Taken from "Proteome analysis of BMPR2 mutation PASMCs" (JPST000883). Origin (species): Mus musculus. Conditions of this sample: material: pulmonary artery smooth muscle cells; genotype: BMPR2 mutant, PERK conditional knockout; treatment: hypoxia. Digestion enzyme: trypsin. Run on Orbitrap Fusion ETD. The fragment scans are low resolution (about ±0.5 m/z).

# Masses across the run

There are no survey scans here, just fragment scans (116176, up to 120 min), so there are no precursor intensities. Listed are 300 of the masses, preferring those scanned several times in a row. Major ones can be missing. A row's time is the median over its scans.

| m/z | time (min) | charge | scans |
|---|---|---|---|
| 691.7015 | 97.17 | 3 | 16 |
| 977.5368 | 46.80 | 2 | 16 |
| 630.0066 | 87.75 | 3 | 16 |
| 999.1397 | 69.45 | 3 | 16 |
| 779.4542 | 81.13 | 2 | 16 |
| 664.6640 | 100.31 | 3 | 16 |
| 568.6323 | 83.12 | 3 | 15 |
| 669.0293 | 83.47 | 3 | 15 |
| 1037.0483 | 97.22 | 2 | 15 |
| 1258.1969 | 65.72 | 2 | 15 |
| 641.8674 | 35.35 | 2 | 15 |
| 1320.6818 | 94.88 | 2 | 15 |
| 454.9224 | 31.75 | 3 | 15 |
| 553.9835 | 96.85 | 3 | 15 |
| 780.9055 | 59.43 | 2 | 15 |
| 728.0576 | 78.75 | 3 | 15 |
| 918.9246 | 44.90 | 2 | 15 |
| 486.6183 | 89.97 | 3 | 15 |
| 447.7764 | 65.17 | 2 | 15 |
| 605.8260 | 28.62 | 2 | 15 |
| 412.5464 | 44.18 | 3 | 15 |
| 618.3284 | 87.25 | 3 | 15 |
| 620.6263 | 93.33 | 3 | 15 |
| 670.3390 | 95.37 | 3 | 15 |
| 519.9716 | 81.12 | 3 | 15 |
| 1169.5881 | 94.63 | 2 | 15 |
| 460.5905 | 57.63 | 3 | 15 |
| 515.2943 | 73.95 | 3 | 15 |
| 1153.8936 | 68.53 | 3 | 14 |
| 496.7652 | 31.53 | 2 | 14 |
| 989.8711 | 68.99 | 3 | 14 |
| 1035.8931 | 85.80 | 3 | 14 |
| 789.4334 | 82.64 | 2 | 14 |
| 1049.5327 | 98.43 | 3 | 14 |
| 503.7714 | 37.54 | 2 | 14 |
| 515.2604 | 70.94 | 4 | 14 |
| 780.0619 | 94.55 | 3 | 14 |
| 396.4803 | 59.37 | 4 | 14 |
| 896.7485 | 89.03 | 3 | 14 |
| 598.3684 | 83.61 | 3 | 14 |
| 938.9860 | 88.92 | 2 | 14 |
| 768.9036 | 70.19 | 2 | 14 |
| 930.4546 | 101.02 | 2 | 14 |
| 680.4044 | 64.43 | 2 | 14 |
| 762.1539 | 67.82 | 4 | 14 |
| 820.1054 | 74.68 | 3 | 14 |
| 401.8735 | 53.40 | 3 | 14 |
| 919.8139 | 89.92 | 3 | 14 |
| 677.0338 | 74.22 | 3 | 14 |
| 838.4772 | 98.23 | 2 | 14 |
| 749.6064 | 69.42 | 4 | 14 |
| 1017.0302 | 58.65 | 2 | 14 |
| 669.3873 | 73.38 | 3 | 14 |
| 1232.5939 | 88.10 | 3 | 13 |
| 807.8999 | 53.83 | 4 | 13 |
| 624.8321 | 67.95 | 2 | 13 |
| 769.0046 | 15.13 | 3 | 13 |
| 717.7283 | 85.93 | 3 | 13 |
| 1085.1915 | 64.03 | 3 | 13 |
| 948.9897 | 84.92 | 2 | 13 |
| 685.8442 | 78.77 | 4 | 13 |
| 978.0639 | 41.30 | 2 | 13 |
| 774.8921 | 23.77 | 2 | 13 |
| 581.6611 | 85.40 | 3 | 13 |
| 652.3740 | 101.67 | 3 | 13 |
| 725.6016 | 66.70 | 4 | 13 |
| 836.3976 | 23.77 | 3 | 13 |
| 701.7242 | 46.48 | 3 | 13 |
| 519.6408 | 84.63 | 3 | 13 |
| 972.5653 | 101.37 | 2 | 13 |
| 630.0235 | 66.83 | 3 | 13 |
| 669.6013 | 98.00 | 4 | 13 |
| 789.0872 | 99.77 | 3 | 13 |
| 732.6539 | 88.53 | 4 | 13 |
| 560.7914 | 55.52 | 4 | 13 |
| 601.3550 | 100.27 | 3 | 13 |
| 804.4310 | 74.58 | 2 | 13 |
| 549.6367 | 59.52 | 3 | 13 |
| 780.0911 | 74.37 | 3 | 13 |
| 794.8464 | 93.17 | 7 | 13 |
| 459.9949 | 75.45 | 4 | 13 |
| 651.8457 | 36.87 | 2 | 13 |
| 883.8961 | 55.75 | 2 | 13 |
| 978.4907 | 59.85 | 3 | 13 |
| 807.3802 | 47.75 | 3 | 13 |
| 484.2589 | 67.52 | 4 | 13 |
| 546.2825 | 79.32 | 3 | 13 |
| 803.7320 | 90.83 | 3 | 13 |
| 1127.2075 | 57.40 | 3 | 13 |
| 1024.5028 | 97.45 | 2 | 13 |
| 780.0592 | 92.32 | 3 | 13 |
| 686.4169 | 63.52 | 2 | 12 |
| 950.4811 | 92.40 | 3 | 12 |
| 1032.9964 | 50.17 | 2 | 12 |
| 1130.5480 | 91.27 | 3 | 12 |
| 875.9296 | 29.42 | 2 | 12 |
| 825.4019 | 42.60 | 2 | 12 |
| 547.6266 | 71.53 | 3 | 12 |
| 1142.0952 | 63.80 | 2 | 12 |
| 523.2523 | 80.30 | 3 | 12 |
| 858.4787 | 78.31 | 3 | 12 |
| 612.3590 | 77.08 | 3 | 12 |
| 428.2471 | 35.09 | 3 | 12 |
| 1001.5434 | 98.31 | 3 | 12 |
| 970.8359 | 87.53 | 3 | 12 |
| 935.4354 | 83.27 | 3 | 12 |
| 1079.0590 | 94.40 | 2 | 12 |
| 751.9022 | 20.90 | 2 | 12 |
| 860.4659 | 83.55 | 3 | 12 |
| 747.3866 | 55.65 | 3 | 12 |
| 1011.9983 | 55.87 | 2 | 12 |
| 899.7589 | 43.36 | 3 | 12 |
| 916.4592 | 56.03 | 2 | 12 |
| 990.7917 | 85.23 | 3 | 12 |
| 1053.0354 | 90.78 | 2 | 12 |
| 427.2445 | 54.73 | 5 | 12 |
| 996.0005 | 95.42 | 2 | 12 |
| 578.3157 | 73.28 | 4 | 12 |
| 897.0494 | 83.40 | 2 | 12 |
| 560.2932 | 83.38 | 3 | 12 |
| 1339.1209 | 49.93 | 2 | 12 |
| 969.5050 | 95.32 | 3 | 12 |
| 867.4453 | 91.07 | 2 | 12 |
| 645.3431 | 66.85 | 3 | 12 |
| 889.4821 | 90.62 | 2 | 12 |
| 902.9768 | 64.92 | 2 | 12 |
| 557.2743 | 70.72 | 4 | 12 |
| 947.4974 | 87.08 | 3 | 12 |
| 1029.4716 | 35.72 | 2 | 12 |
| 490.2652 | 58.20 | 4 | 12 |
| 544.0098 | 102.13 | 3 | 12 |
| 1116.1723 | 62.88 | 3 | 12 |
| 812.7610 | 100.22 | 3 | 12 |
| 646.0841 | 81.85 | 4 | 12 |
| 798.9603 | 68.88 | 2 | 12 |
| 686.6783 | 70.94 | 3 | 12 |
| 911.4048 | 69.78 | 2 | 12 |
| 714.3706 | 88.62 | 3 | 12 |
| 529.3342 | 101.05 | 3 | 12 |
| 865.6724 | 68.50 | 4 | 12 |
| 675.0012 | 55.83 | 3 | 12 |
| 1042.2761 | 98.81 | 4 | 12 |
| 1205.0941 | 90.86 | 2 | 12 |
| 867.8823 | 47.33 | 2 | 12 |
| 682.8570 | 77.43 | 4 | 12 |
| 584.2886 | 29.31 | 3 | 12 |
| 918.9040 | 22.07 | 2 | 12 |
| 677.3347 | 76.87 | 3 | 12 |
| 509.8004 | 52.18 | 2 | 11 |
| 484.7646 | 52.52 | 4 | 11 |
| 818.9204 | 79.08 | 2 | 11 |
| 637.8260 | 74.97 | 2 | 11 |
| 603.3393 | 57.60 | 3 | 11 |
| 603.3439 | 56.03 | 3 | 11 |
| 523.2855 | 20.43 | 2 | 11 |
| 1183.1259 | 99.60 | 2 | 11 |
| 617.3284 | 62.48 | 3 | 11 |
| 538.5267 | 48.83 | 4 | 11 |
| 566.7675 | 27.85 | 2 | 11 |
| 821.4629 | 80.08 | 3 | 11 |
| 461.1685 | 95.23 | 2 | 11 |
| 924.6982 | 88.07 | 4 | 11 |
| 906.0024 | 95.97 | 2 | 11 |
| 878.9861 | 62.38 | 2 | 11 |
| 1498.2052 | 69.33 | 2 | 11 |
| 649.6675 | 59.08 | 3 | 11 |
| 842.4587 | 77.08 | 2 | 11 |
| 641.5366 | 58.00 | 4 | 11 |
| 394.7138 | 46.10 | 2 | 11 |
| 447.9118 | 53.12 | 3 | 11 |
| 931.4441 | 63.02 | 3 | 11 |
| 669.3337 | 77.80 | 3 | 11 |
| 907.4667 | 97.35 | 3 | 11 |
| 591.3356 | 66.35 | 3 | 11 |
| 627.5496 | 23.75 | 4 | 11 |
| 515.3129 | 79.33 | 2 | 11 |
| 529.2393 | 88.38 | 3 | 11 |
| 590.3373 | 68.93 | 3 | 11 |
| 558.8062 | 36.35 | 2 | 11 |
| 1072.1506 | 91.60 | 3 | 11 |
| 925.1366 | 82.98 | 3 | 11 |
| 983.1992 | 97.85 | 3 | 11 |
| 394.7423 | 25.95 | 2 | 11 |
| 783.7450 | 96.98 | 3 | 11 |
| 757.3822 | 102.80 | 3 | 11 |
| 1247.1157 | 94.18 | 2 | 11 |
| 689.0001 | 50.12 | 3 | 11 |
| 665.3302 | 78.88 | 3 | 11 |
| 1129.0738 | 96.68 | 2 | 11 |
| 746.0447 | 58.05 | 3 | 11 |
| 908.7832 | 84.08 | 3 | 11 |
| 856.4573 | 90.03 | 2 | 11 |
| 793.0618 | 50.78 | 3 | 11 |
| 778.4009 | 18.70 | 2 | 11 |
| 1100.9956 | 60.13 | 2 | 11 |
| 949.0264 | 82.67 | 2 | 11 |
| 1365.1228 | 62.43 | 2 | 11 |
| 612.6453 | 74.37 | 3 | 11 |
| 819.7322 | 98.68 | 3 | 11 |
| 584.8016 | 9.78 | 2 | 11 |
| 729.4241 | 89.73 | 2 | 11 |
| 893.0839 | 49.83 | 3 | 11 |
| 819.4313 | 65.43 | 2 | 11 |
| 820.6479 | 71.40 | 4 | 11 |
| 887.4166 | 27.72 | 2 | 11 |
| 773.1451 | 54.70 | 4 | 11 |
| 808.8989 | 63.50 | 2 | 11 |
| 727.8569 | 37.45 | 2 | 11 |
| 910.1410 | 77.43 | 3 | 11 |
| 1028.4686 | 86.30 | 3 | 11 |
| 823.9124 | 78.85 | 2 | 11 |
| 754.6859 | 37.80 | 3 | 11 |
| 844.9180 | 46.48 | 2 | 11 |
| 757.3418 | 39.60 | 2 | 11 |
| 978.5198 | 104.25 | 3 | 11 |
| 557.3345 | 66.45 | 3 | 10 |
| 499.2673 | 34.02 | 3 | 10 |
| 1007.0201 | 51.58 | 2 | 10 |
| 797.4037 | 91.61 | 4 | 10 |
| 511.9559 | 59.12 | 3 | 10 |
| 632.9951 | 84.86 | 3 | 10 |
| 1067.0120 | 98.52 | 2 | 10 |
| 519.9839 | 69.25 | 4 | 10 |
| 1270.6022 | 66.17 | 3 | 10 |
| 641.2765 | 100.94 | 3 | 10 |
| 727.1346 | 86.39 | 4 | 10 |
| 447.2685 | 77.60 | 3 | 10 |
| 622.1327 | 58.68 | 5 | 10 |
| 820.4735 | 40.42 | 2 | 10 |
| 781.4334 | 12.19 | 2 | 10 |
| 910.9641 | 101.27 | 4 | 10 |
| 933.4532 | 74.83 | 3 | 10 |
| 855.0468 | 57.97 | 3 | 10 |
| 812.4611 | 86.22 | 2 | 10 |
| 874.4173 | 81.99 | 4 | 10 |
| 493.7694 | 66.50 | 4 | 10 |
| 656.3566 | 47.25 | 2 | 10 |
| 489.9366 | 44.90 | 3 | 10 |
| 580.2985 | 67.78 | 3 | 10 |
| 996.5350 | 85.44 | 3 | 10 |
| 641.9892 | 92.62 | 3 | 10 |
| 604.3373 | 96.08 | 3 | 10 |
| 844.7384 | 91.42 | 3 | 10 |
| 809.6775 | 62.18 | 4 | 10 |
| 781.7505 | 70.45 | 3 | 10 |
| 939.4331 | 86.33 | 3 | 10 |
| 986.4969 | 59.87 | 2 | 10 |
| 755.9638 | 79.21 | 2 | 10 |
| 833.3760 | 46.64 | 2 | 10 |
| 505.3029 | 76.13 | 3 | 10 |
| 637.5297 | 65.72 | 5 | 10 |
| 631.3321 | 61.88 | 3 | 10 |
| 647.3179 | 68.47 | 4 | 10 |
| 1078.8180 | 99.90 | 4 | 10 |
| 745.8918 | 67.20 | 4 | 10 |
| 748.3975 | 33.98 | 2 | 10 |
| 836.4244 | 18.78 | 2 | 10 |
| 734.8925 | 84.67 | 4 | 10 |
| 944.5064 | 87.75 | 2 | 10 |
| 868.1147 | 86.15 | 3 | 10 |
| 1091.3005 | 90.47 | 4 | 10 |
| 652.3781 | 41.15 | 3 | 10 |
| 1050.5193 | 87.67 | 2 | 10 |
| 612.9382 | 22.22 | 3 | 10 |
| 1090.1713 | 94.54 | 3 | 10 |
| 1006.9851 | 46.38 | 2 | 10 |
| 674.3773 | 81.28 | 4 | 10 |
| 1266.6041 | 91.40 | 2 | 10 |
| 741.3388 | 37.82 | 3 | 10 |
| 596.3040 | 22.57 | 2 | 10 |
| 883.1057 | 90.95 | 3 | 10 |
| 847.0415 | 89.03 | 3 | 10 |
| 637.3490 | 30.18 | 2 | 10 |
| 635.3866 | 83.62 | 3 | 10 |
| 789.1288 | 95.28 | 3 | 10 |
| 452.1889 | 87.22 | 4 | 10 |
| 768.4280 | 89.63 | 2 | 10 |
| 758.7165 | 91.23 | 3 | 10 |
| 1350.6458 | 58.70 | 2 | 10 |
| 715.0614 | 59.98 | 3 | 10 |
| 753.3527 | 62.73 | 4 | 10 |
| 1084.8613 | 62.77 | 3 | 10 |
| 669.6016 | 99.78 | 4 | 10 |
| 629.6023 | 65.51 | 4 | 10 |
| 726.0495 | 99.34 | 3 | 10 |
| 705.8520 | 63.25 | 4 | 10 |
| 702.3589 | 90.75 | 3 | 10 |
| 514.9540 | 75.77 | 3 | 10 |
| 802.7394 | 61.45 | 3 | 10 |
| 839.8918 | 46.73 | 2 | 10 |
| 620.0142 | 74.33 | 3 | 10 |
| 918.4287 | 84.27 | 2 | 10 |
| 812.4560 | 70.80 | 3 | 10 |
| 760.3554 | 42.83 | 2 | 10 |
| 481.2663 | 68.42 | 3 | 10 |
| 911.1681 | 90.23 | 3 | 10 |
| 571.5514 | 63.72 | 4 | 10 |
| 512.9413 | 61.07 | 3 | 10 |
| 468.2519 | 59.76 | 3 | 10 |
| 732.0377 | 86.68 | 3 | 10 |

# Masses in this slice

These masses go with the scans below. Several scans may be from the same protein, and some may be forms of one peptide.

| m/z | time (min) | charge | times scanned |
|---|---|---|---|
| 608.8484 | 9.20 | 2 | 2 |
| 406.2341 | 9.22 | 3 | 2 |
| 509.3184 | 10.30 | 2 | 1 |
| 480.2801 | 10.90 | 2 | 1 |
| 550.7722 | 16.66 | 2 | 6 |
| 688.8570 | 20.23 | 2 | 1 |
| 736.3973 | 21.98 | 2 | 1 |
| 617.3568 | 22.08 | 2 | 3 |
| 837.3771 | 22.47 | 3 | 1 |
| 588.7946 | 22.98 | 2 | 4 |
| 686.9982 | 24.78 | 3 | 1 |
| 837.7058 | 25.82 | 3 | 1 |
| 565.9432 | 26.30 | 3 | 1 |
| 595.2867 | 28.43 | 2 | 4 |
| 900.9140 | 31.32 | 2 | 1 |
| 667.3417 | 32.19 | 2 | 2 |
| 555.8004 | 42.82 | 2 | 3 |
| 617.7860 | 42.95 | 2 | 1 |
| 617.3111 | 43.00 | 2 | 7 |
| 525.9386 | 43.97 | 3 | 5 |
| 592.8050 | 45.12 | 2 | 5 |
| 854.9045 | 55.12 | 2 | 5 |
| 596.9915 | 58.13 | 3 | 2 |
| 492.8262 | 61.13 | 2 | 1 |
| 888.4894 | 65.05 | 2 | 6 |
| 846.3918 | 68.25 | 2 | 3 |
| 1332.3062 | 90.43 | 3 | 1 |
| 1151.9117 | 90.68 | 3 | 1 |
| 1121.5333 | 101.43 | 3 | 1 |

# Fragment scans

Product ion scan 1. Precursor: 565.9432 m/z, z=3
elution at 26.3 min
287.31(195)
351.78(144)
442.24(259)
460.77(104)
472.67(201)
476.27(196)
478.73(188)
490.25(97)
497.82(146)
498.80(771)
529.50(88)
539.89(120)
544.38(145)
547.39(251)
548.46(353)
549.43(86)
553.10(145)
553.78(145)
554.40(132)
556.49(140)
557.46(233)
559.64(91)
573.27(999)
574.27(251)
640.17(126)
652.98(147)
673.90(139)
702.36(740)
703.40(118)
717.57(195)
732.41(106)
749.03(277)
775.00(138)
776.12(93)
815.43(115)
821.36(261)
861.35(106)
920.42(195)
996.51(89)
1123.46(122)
Leading candidate: FDEKKQSMEPGFPR
Confidence: secure, 99%
Next best: n/a
From: Stromelysin-1 (Mmp3, P28862)
Ion assignments: 573.27 is y_5 | 702.36 is y_6 | 574.27 is y_5 isotope | 476.27 is y_4 | 287.31 is y_5++ | 717.57 is y_12++ | 920.42 is y_8 | 478.73 is y_12+++ | 652.98 is y_11++ | 497.82 is b_8++ | 351.78 is y_6++ | 775.00 is y_13++ | 1123.46 is b_9 | 703.40 is y_6 isotope | 460.77 is y_8++

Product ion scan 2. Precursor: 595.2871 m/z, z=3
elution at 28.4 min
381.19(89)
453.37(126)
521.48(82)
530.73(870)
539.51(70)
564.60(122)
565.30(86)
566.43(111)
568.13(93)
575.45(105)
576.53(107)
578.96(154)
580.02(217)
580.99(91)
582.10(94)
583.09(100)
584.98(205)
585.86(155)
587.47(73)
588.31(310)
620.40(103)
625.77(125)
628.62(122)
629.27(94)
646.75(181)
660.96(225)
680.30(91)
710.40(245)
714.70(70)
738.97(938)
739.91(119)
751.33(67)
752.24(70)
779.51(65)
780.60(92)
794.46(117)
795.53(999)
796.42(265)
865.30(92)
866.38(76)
Leading candidate: EGPSASVPPTASEGSSAPR
Confidence: uncertain, 50%
Next best: something else [uncertain, 50%]
From: Melanoma-associated antigen E1 (Magee1, Q6PCZ4), if the peptide is right
Ion assignments: 530.73 is y_11++ | 578.96 is y_12++ | 453.37 is b_10-H2O++ | 628.62 is y_13++ | 751.33 is y_16++

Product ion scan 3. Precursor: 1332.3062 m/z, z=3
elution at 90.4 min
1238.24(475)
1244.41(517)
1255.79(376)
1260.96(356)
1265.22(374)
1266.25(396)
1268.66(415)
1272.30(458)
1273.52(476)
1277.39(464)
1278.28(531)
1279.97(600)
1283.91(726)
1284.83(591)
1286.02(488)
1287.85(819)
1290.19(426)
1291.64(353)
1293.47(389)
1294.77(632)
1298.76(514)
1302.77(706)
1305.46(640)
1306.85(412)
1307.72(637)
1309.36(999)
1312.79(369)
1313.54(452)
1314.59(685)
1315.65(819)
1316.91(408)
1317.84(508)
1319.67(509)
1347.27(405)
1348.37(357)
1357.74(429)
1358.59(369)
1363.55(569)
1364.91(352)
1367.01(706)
Leading candidate: unknown

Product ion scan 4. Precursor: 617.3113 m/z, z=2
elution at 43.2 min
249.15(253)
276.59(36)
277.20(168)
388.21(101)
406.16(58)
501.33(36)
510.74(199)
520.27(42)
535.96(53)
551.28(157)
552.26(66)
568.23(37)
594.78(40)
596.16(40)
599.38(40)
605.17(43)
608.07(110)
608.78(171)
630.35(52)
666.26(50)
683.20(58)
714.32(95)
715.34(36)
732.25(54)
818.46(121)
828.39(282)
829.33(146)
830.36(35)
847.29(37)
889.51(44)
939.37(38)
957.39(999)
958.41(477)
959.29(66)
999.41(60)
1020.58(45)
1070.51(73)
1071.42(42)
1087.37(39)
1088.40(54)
Leading candidate: YLENYYGLAK
Confidence: secure, 99%
Next best: n/a
From: Stromelysin-1 (Mmp3, P28862)
Ion assignments: 957.39 is y_8 | 958.41 is y_8 isotope | 828.39 is y_7 | 249.15 is a_2 | 277.20 is b_2 | 551.28 is y_5 | 608.07 is precursor-H2O++ | 388.21 is y_4 | 714.32 is y_6 | 552.26 is y_5 isotope | 999.41 is b_8-NH3 | 683.20 is b_5 | 406.16 is b_3 | 535.96 is y_9++ | 666.26 is b_5-NH3 | 520.27 is b_4 | 1087.37 is b_9 | 939.37 is y_8-H2O | 715.34 is y_6 isotope

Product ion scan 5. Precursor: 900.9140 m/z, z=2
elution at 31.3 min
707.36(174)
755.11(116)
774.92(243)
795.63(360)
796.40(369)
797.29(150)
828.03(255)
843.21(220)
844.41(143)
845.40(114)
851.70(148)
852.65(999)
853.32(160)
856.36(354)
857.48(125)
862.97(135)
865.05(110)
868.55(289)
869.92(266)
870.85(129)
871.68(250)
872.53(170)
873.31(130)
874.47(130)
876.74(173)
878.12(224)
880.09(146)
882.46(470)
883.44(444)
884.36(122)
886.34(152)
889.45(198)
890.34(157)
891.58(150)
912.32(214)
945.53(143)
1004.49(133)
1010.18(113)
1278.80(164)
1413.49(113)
Leading candidate: HDSARDDDAGMELLQK
Confidence: favoured, 80%
Next best: something else [outside chance, 20%]
From: Stromelysin-1 (Mmp3, P28862), if the peptide is right
Ion assignments: 828.03 is b_15++ | 774.92 is y_14++ | 912.32 is b_8 | 889.45 is y_8 | 1004.49 is y_9 | 1413.49 is b_13

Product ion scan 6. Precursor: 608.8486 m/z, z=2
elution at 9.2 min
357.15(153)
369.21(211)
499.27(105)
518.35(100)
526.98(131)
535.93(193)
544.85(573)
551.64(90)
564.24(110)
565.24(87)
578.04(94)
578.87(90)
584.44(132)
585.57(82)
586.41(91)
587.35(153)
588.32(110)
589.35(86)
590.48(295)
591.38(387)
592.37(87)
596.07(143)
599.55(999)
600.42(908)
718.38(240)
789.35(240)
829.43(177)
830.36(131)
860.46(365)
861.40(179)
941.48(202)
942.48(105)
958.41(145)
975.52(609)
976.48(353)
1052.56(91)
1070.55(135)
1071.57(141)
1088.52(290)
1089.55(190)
Leading candidate: KIDAAISNKEK
Confidence: secure, 99%
Next best: n/a
From: Stromelysin-1 (Mmp3, P28862)
Ion assignments: 599.55 is precursor-H2O++ | 975.52 is y_9 | 544.85 is y_10++ | 860.46 is y_8 | 976.48 is y_9 isotope | 1088.52 is y_10 | 718.38 is y_6 | 789.35 is y_7 | 941.48 is b_9 | 535.93 is b_10++ or y_10-H2O++ | 1089.55 is y_10 isotope | 861.40 is y_8 isotope | 357.15 is b_3 | 958.41 is y_9-NH3 | 1071.57 is y_10-NH3 | 1070.55 is b_10 | 499.27 is b_5 | 942.48 is b_9 isotope | 518.35 is y_4 | 1052.56 is b_10-H2O

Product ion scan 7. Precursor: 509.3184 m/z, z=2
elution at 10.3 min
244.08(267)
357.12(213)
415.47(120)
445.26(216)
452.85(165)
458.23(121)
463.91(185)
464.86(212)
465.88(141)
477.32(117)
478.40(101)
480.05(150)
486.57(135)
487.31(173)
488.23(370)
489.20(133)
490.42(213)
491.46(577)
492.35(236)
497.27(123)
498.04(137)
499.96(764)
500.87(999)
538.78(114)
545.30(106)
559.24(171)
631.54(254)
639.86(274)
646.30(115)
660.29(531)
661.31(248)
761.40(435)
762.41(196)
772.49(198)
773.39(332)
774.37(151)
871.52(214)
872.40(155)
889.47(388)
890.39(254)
Leading candidate: KKDSSLIVK
Confidence: secure, 99%
Next best: n/a
From: Stromelysin-1 (Mmp3, P28862)
Ion assignments: 499.96 is precursor-H2O++ | 761.40 is y_7 | 889.47 is y_8 | 890.39 is y_8 isotope | 445.26 is y_8++ | 871.52 is b_8 | 772.49 is b_7 | 762.41 is y_7 isotope | 559.24 is y_5 | 646.30 is y_6

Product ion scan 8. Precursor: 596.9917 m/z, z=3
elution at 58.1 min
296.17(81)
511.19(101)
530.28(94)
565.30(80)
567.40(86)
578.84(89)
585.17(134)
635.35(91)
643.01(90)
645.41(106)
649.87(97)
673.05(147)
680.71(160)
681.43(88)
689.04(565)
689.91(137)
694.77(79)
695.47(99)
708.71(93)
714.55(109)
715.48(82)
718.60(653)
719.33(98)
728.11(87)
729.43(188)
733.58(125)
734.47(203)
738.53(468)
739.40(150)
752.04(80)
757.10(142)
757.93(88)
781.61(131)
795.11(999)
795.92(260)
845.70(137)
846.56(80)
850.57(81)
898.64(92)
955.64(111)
Leading candidate: VTLVSAAPEKLIC(+57.02)EMK
Confidence: secure, 99%
Next best: n/a
From: Acyl-coenzyme A thioesterase 13 (Acot13, Q9CQR4)
Ion assignments: 795.11 is y_14++ | 689.04 is y_12++ | 738.53 is y_13++ | 845.70 is y_15++ | 645.41 is y_11++ | 567.40 is y_4 | 296.17 is b_3-H2O

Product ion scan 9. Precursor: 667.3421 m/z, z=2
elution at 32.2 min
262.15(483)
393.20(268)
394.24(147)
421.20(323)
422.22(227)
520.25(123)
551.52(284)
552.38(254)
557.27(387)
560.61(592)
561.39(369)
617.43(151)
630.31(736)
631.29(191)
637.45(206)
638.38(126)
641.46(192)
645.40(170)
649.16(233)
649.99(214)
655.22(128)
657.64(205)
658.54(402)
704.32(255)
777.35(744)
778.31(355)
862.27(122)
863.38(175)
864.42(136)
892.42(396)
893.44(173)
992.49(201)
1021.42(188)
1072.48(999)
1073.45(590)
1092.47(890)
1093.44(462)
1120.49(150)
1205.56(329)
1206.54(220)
Leading candidate: KIAEDFPGVDSR
Confidence: secure, 99%
Next best: n/a
From: Stromelysin-1 (Mmp3, P28862)
Ion assignments: 1072.48 is b_10 | 1092.47 is y_10 | 777.35 is y_7 | 630.31 is y_6 | 1073.45 is b_10 isotope | 262.15 is y_2 | 1093.44 is y_10 isotope | 658.54 is precursor-H2O++ | 892.42 is y_8 | 557.27 is b_5 | 778.31 is y_7 isotope | 1205.56 is y_11 | 704.32 is b_6 | 1206.54 is y_11 isotope | 631.29 is y_6 isotope | 1021.42 is y_9 | 893.44 is y_8 isotope

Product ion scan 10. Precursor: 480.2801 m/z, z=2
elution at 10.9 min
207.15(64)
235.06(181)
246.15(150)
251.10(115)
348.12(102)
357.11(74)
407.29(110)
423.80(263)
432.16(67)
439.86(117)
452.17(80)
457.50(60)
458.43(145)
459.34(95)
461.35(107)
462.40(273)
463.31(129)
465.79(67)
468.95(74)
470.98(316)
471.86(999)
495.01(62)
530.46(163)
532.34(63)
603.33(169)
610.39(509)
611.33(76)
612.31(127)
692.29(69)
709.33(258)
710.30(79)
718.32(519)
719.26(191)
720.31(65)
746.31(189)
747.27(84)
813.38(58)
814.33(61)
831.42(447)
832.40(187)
Relative to scan 6, this peptide measures about 257.14 Da lighter. The peaks in common include scan 6's b_3. Moved by the same mass: that scan's y_6 to 461.35 (y_4 here), y_7 to 532.34 (y_5 here), y_8 to 603.33 (y_6 here), y_9 to 718.32 (y_7 here), y_10 to 831.42 (y_8 here).
Leading candidate: KIDAAISNK
Confidence: secure, 99%
Next best: n/a
From: Stromelysin-1 (Mmp3, P28862)
Ion assignments: 718.32 is y_7 | 831.42 is y_8 | 470.98 is precursor-H2O++ | 719.26 is y_7 isotope | 832.40 is y_8 isotope | 603.33 is y_6 | 612.31 is b_6 | 407.29 is b_8++ or y_8-H2O++ | 461.35 is y_4 | 348.12 is y_3 | 357.11 is b_3 | 532.34 is y_5 | 814.33 is y_8-NH3

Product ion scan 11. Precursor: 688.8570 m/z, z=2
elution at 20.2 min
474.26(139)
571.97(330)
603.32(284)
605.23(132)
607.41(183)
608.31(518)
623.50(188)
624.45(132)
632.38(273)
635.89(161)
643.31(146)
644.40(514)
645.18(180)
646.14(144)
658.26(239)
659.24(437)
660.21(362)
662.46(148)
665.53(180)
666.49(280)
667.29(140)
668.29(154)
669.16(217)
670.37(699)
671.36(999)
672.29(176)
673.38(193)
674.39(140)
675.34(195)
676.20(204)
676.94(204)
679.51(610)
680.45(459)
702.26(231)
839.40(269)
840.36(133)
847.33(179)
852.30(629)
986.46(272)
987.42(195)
Leading candidate: YAGVFHVEKNGR
Confidence: secure, 99%
Next best: n/a
From: CD44 antigen (Cd44, P15379)
Ion assignments: 679.51 is precursor-H2O++ | 571.97 is y_10++ | 603.32 is y_5 | 986.46 is y_8 | 839.40 is y_7 | 702.26 is y_6 | 675.34 is b_6 | 987.42 is y_8 isotope | 607.41 is y_11++ | 474.26 is y_4 | 840.36 is y_7 isotope

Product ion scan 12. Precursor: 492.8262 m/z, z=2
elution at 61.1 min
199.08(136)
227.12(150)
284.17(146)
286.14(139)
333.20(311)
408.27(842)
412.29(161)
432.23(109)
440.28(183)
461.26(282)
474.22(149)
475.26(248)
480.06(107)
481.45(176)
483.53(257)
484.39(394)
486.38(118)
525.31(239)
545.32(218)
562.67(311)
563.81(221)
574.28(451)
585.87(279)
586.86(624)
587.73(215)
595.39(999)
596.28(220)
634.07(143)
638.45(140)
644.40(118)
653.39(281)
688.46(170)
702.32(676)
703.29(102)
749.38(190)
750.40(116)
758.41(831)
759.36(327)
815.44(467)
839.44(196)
Leading candidate: LLNVLATIK
Confidence: secure, 98%
Next best: n/a
From: Glycosaminoglycan xylosylkinase (Fam20b, Q8VCS3)
Ion assignments: 758.41 is y_7 | 759.36 is y_7 isotope | 545.32 is y_5 | 440.28 is b_4 | 227.12 is b_2 | 199.08 is a_2 | 644.40 is y_6 | 432.23 is y_4

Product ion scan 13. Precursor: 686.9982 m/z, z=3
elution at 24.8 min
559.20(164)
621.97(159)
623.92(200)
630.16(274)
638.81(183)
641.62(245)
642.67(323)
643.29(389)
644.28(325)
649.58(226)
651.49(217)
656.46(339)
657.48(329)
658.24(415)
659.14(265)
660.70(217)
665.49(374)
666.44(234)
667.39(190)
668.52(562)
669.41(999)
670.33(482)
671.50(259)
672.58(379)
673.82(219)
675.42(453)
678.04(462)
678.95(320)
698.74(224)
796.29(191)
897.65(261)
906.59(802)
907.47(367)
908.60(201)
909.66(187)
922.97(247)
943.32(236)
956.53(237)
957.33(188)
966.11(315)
Leading candidate: KDTKEIYTHFTC(+57.02)ATDTK
Confidence: probable, 90%
Next best: n/a
From: Guanine nucleotide-binding protein G(i) subunit alpha-2 (Gnai2, P08752) (or a close relative)
Ion assignments: 906.59 is b_15++ | 966.11 is y_16++ | 897.65 is b_15-H2O++ | 943.32 is y_8 | 796.29 is y_7

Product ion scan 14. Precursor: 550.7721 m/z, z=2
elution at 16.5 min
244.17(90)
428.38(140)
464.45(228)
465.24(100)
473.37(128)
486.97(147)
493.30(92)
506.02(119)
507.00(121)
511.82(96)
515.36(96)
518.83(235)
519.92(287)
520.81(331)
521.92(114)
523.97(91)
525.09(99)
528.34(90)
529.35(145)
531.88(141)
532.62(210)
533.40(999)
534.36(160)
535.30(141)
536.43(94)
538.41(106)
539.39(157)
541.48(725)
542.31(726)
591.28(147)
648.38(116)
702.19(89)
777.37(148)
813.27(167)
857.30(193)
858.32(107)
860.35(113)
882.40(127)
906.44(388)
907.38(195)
Leading candidate: GHEELAGYPK
Confidence: secure, 99%
Next best: n/a
From: Stromelysin-1 (Mmp3, P28862)
Ion assignments: 541.48 is precursor-H2O++ | 906.44 is y_8 | 907.38 is y_8 isotope | 857.30 is b_8 | 777.37 is y_7 | 535.30 is y_5 | 648.38 is y_6 | 858.32 is b_8 isotope | 244.17 is y_2

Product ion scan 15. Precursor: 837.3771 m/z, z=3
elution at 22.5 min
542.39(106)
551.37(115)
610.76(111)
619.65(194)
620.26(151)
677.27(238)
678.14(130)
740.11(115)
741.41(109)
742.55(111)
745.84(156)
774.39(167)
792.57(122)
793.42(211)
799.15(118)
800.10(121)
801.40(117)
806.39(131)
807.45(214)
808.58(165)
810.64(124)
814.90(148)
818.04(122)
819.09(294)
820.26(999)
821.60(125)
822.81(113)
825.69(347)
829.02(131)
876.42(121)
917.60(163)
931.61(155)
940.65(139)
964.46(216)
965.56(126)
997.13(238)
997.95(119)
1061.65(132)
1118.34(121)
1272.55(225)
Leading candidate: C(+57.02)DLEIQANGRDHHTADLC(+57.02)QEK
Confidence: secure, 99%
Next best: n/a
From: Protein-glutamine gamma-glutamyltransferase 2 (Tgm2, P21981)
Ion assignments: 677.27 is y_5 or y_11++ | 997.13 is y_17++ | 1272.55 is b_11 | 964.46 is y_8 | 619.65 is y_10++ | 917.60 is b_16++ | 745.84 is y_19+++ or b_19+++ | 940.65 is y_16++ | 1061.65 is y_18++ | 965.56 is y_8 isotope | 876.42 is y_15++ | 1118.34 is y_19++ or b_19++ | 551.37 is y_9++ | 741.41 is b_6-H2O

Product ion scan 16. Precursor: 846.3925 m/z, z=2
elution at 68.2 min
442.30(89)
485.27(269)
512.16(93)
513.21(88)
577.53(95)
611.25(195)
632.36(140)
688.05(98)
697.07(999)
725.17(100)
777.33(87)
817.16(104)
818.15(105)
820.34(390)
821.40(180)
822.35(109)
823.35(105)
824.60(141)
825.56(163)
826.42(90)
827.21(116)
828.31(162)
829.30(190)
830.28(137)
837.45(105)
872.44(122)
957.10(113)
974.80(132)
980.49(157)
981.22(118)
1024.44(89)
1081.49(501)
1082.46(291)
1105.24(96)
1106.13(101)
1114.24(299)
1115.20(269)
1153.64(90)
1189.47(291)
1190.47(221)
Leading candidate: C(+39.99)GVPDVGGFSTFPGSPK
Confidence: favoured, 70%
Next best: something else [outside chance, 30%]
From: Stromelysin-1 (Mmp3, P28862) (or a close relative), if the peptide is right
Ion assignments: 697.07 is y_14++ | 1081.49 is y_11 | 820.34 is y_8 | 1082.46 is y_11 isotope | 1189.47 is b_12-H2O | 485.27 is y_5 | 1190.47 is b_12-H2O isotope | 611.25 is b_6 | 821.40 is y_8 isotope | 632.36 is y_6 | 872.44 is b_9 | 837.45 is precursor-H2O++ | 725.17 is b_8 | 512.16 is b_5 | 1024.44 is y_10

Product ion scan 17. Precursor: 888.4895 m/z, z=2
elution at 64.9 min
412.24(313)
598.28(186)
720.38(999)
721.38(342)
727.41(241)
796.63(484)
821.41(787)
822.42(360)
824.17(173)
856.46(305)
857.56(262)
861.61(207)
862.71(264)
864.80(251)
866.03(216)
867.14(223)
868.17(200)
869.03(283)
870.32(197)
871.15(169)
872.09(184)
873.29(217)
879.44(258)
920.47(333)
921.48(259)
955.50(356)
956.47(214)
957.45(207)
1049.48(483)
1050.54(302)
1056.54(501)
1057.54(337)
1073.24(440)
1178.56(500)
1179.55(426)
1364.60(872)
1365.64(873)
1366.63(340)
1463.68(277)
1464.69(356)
Leading candidate: ALKVWEEVTPLTFSR
Confidence: secure, 99%
Next best: n/a
From: Stromelysin-1 (Mmp3, P28862) (or a close relative)
Ion assignments: 720.38 is y_6 | 1365.64 is y_11 isotope | 1364.60 is y_11 | 821.41 is y_7 | 1056.54 is b_9 | 1178.56 is y_10 | 796.63 is y_13++ | 1049.48 is y_9 | 1179.55 is y_10 isotope | 822.42 is y_7 isotope | 955.50 is b_8 | 721.38 is y_6 isotope | 1057.54 is b_9 isotope | 920.47 is y_8 | 412.24 is b_4 | 856.46 is b_7 | 1050.54 is y_9 isotope | 1463.68 is y_12 | 879.44 is precursor-H2O++ | 727.41 is b_6 | 956.47 is b_8 isotope | 598.28 is b_5

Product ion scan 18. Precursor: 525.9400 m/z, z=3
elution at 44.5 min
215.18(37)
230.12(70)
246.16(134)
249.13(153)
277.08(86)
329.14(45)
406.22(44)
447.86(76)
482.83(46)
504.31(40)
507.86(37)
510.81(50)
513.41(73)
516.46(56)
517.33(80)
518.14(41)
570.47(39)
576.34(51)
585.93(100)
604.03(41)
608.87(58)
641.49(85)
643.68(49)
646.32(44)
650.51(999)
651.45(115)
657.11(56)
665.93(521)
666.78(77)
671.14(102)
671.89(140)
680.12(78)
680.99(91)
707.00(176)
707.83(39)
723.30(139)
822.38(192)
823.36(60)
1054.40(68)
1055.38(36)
Leading candidate: YLENYYGLAKDVK
Confidence: probable, 90%
Next best: n/a
From: Stromelysin-1 (Mmp3, P28862)
Ion assignments: 650.51 is y_11++ | 665.93 is b_11++ | 249.13 is a_2 | 246.16 is y_2 | 585.93 is y_10++ | 277.08 is b_2 | 641.49 is y_11-H2O++ | 406.22 is b_3

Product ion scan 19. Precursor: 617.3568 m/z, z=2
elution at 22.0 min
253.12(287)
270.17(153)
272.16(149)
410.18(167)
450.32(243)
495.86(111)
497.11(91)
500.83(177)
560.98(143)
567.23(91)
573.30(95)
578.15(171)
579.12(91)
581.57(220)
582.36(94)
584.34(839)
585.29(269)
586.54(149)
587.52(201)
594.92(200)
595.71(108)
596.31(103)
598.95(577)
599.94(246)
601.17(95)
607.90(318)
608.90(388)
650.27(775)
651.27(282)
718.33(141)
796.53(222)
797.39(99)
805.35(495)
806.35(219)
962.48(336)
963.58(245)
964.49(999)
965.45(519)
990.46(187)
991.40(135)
Leading candidate: LRPAPDQLAPR
Confidence: secure, 99%
Next best: n/a
From: Steryl-sulfatase (Sts, P50427)
Ion assignments: 964.49 is y_9 | 584.34 is y_5 | 650.27 is b_6 | 965.45 is y_9 isotope | 962.48 is b_9 | 607.90 is precursor-H2O++ | 253.12 is b_2-NH3 | 651.27 is b_6 isotope | 585.29 is y_5 isotope | 963.58 is b_9 isotope | 796.53 is y_7 | 410.18 is a_4 | 270.17 is b_2 | 272.16 is y_2 | 560.98 is y_10++ | 797.39 is y_7 isotope

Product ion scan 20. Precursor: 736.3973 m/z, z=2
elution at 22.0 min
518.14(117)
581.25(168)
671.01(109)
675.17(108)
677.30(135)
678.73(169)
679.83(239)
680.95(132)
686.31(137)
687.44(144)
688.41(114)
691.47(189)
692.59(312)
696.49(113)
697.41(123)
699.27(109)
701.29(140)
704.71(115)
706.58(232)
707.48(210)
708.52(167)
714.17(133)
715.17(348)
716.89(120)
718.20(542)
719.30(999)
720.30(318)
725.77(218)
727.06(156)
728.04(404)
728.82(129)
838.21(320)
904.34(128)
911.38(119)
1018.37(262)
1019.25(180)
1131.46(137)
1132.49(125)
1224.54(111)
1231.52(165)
Leading candidate: KLVINGGNGTVEDR
Confidence: probable, 90%
Next best: n/a
From: CD44 antigen (Cd44, P15379)
Ion assignments: 1018.37 is y_10 | 1019.25 is y_10 isotope | 1131.46 is y_11 | 904.34 is y_9 | 518.14 is y_4

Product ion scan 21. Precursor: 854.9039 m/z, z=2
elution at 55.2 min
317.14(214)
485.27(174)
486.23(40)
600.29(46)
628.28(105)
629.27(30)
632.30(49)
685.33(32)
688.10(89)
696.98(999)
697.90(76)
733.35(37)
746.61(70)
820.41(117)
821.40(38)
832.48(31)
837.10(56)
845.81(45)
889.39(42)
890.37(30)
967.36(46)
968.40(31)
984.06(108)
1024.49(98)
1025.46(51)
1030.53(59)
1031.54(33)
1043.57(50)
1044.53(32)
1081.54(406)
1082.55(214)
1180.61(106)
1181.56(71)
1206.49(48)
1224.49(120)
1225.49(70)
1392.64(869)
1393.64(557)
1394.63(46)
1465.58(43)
Leading candidate: C(+57.02)GVPDVGGFSTFPGSPK
Confidence: secure, 99%
Next best: n/a
From: Stromelysin-1 (Mmp3, P28862) (or a close relative)
Ion assignments: 696.98 is y_14++ | 1392.64 is y_14 | 1393.64 is y_14 isotope | 1081.54 is y_11 | 317.14 is b_3 | 1082.55 is y_11 isotope | 485.27 is y_5 | 1224.49 is b_12 | 820.41 is y_8 | 1180.61 is y_12 | 628.28 is b_6 | 1024.49 is y_10 | 688.10 is y_14-H2O++ | 1181.56 is y_12 isotope | 1225.49 is b_12 isotope | 746.61 is y_15++ | 1025.46 is y_10 isotope | 632.30 is y_6 | 1206.49 is b_12-H2O | 967.36 is y_9 | 600.29 is a_6 | 845.81 is precursor-H2O++ | 1465.58 is b_15 | 889.39 is b_9 | 486.23 is y_5 isotope | 821.40 is y_8 isotope | 733.35 is y_7 | 685.33 is b_7 | 968.40 is y_9 isotope | 629.27 is b_6 isotope | 890.37 is b_9 isotope

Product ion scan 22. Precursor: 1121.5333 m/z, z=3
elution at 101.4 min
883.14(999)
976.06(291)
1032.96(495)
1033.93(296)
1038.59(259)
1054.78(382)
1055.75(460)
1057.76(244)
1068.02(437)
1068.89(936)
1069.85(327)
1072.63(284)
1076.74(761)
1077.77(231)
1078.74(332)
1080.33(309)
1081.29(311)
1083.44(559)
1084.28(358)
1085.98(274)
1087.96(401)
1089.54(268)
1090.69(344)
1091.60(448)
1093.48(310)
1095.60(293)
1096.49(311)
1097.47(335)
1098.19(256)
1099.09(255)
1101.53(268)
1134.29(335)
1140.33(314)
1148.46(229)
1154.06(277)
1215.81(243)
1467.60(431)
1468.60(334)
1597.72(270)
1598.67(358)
Leading candidate: TPEPEFYLISSFWPSLPSNMDAAYEVTNR at M+1
Confidence: uncertain, 60%
Next best: something else [uncertain, 40%]
From: Stromelysin-1 (Mmp3, P28862), if the peptide is right
Ion assignments: 883.14 is y_16++ | 1467.60 is y_13 | 1090.69 is b_9 | 1097.47 is b_19++ | 1468.60 is y_13 isotope | 1093.48 is y_19++ | 976.06 is y_17++ | 1072.63 is b_9-H2O | 1597.72 is b_13 | 1038.59 is y_9

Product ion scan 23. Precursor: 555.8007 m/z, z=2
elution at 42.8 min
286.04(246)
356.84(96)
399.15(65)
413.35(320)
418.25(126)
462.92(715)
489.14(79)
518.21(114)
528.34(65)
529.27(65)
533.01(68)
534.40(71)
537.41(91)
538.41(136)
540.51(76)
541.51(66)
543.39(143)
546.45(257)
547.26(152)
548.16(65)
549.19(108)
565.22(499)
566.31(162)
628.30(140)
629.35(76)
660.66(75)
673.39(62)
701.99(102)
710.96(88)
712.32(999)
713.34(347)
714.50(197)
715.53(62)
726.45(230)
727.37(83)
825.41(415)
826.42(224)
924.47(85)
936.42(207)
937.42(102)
Leading candidate: GEVLFFKDR
Confidence: secure, 98%
Next best: n/a
From: Stromelysin-1 (Mmp3, P28862) (or a close relative)
Ion assignments: 712.32 is y_5 | 462.92 is y_7++ | 565.22 is y_4 | 825.41 is y_6 | 713.34 is y_5 isotope | 413.35 is y_6++ | 286.04 is b_3 | 826.42 is y_6 isotope | 936.42 is b_8 | 566.31 is y_4 isotope | 418.25 is y_3 | 518.21 is a_5 or y_8-H2O++ | 937.42 is b_8 isotope | 356.84 is y_5++ | 924.47 is y_7 | 399.15 is b_4 | 528.34 is b_5-H2O

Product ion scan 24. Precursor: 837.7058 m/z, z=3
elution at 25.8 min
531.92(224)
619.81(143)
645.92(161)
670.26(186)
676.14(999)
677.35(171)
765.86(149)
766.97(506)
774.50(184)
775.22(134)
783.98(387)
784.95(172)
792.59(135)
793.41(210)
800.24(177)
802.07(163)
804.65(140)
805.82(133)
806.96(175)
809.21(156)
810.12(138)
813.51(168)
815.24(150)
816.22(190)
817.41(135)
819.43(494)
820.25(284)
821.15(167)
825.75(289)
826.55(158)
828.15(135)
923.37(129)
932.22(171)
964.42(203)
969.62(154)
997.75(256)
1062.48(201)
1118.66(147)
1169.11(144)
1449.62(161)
Leading candidate: C(+57.02)DLEIQAN(+0.98)GRDHHTADLC(+57.02)QEK
Confidence: favoured, 80%
Next best: something else [outside chance, 20%]
From: Protein-glutamine gamma-glutamyltransferase 2 (Tgm2, P21981), if the peptide is right
Ion assignments: 783.98 is y_13++ | 997.75 is y_17++ | 964.42 is y_8 | 1062.48 is y_18++ | 774.50 is b_13++ | 1118.66 is b_19++ or y_19++ | 619.81 is y_10++ | 792.59 is y_6

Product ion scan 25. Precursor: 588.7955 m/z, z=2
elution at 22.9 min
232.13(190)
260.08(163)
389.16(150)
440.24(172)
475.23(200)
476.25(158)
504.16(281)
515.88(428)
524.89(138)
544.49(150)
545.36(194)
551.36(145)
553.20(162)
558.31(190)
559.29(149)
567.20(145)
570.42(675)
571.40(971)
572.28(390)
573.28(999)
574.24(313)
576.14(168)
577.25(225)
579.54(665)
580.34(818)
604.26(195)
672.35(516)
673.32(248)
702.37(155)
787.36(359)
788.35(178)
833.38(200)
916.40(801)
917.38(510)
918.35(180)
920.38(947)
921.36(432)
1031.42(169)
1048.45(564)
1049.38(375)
Relative to scan 1, the neutral mass is about 519.23 Da lighter. Shared peaks include scan 1's y_4, y_5, y_6 and y_8. Shifted by that mass: that scan's b_9 to 604.26 (b_5 here).
Leading candidate: KQSMEPGFPR
Confidence: secure, 99%
Next best: n/a
From: Stromelysin-1 (Mmp3, P28862)
Ion assignments: 573.28 is y_5 | 920.38 is y_8 | 579.54 is precursor-H2O++ | 1048.45 is y_9 | 921.36 is y_8 isotope | 1049.38 is y_9 isotope | 574.24 is y_5 isotope | 475.23 is b_4 | 833.38 is y_7 | 604.26 is b_5 | 1031.42 is y_9-NH3 | 476.25 is y_4 | 702.37 is y_6 | 524.89 is y_9++

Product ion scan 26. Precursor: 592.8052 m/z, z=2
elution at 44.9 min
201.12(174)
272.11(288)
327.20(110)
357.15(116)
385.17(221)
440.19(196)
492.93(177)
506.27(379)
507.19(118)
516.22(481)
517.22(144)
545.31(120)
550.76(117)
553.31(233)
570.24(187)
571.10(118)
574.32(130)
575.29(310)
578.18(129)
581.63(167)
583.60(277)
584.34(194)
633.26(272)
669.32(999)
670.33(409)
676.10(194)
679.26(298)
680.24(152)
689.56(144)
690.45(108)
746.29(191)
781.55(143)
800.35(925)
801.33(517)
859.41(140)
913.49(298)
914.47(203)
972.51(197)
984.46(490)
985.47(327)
Leading candidate: AEALMYPVYK
Confidence: secure, 99%
Next best: n/a
From: Stromelysin-1 (Mmp3, P28862)
Ion assignments: 669.32 is y_5 | 800.35 is y_6 | 801.33 is y_6 isotope | 984.46 is y_8 | 516.22 is b_5 | 670.33 is y_5 isotope | 506.27 is y_4 | 985.47 is y_8 isotope | 913.49 is y_7 | 679.26 is b_6 | 272.11 is b_3 | 385.17 is b_4 | 914.47 is y_7 isotope | 492.93 is y_8++ | 201.12 is b_2 | 680.24 is b_6 isotope | 517.22 is b_5 isotope | 507.19 is y_4 isotope | 357.15 is a_4

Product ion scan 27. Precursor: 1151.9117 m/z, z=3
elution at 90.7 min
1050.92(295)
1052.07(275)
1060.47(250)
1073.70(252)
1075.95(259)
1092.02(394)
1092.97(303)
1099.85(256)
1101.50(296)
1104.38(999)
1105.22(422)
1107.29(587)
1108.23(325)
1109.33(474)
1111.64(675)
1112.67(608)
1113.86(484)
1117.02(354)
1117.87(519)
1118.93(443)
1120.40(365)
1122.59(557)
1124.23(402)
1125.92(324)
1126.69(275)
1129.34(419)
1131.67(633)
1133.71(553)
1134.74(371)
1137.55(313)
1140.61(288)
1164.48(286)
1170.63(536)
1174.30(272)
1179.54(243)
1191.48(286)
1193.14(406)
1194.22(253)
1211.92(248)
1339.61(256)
Leading candidate: not identified

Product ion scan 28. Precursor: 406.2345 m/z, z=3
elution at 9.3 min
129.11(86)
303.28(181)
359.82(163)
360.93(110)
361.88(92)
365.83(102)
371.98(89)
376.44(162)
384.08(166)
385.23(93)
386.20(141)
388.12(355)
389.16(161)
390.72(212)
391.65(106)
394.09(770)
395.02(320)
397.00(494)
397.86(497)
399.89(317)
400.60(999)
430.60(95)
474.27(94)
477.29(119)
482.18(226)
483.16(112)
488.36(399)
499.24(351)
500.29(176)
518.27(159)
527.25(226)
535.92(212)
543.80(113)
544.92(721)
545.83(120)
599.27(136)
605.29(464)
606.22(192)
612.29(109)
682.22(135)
The same neutral mass as scan 6, at another charge and at about the same time. The peaks in common include scan 6's b_5, y_4 and y_10++.
Leading candidate: KIDAAISNKEK
Confidence: secure, 99%
Next best: n/a
From: Stromelysin-1 (Mmp3, P28862)
Ion assignments: 400.60 is precursor-H2O+++ | 544.92 is y_10++ | 605.29 is y_5 | 488.36 is y_9++ | 499.24 is b_5 | 535.92 is b_10++ or y_10-H2O++ | 606.22 is y_5 isotope | 303.28 is y_5++ | 359.82 is y_6++ | 518.27 is y_4 | 386.20 is y_3-H2O or y_7-H2O++ | 612.29 is b_6 | 430.60 is y_8++ | 129.11 is y_1-H2O

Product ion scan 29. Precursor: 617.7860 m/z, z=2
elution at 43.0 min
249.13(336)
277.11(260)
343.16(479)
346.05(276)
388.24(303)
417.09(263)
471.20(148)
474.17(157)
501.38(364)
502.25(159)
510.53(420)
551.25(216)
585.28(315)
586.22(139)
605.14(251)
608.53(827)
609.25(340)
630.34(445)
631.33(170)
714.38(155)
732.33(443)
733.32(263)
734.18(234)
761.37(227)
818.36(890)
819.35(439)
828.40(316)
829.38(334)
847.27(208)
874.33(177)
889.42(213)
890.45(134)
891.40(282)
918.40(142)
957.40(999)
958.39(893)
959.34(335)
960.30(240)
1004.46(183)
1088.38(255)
Leading candidate: DDDAGMELLQK
Confidence: secure, 99%
Next best: n/a
From: Stromelysin-1 (Mmp3, P28862)
Ion assignments: 818.36 is y_7 | 608.53 is precursor-H2O++ | 630.34 is y_5 | 819.35 is y_7 isotope | 501.38 is y_4 | 388.24 is y_3 | 346.05 is b_3 | 417.09 is b_4 | 1088.38 is b_10 | 605.14 is b_6 | 761.37 is y_6 | 551.25 is y_10-H2O++ | 889.42 is y_8 | 847.27 is b_8 | 1004.46 is y_9 | 631.33 is y_5 isotope | 502.25 is y_4 isotope | 474.17 is b_5 | 890.45 is y_8 isotope

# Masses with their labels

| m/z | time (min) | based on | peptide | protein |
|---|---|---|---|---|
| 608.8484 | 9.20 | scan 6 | KIDAAISNKEK | Mmp3 |
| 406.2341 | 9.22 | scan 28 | KIDAAISNKEK | Mmp3 |
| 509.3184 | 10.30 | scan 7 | KKDSSLIVK | Mmp3 |
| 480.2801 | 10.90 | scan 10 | KIDAAISNK | Mmp3 |
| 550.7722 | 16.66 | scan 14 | GHEELAGYPK | Mmp3 |
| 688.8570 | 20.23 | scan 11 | YAGVFHVEKNGR | Cd44 |
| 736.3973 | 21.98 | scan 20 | KLVINGGNGTVEDR | Cd44 |
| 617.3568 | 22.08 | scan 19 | LRPAPDQLAPR | Sts |
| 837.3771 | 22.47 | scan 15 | C(+57.02)DLEIQANGRDHHTADLC(+57.02)QEK | Tgm2 |
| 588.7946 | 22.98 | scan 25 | KQSMEPGFPR | Mmp3 |
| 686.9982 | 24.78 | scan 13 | KDTKEIYTHFTC(+57.02)ATDTK | Gnai2 (or a close relative) |
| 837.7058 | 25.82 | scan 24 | C(+57.02)DLEIQAN(+0.98)GRDHHTADLC(+57.02)QEK (uncertain) | Tgm2, if the peptide is right |
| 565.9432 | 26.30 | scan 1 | FDEKKQSMEPGFPR | Mmp3 |
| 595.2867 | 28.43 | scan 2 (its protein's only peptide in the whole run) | EGPSASVPPTASEGSSAPR (only a guess) | Magee1, if the peptide is right (rests on one peptide) |
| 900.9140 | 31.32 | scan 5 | HDSARDDDAGMELLQK (uncertain) | Mmp3, if the peptide is right |
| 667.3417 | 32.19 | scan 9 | KIAEDFPGVDSR | Mmp3 |
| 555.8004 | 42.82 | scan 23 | GEVLFFKDR | Mmp3 (or a close relative) |
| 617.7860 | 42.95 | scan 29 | DDDAGMELLQK | Mmp3 |
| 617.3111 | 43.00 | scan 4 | YLENYYGLAK | Mmp3 |
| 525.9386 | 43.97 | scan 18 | YLENYYGLAKDVK | Mmp3 |
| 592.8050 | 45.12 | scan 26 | AEALMYPVYK | Mmp3 |
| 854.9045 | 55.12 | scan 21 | C(+57.02)GVPDVGGFSTFPGSPK | Mmp3 (or a close relative) |
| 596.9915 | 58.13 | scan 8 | VTLVSAAPEKLIC(+57.02)EMK | Acot13 |
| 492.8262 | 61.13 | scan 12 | LLNVLATIK | Fam20b |
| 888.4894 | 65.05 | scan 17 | ALKVWEEVTPLTFSR | Mmp3 (or a close relative) |
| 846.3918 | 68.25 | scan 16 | C(+39.99)GVPDVGGFSTFPGSPK (uncertain) | Mmp3 (or a close relative), if the peptide is right |
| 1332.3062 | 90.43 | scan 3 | unassigned | - |
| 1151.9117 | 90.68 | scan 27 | unassigned | - |
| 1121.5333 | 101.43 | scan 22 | TPEPEFYLISSFWPSLPSNMDAAYEVTNR at M+1 (uncertain) | Mmp3, if the peptide is right |

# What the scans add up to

- Scans 1, 4, 6, 7, 9, 10, 14, 17, 18, 21, 23, 25, 26, 28 and 29: 14 peptides of Stromelysin-1 (Mmp3, P28862). These scans cover residues 26-49, 54-62, 92-108, 137-151, 232-241, 304-312, 365-374, 387-397 and 411-436 of its 477 residues. 3 of the peptides could also come from a close relative. Scans 5, 16 and 22 may belong here too.
- Scans 11 and 20: 2 peptides of CD44 antigen (Cd44, P15379). These scans cover residues 32-43 and 717-730 of its 778 residues.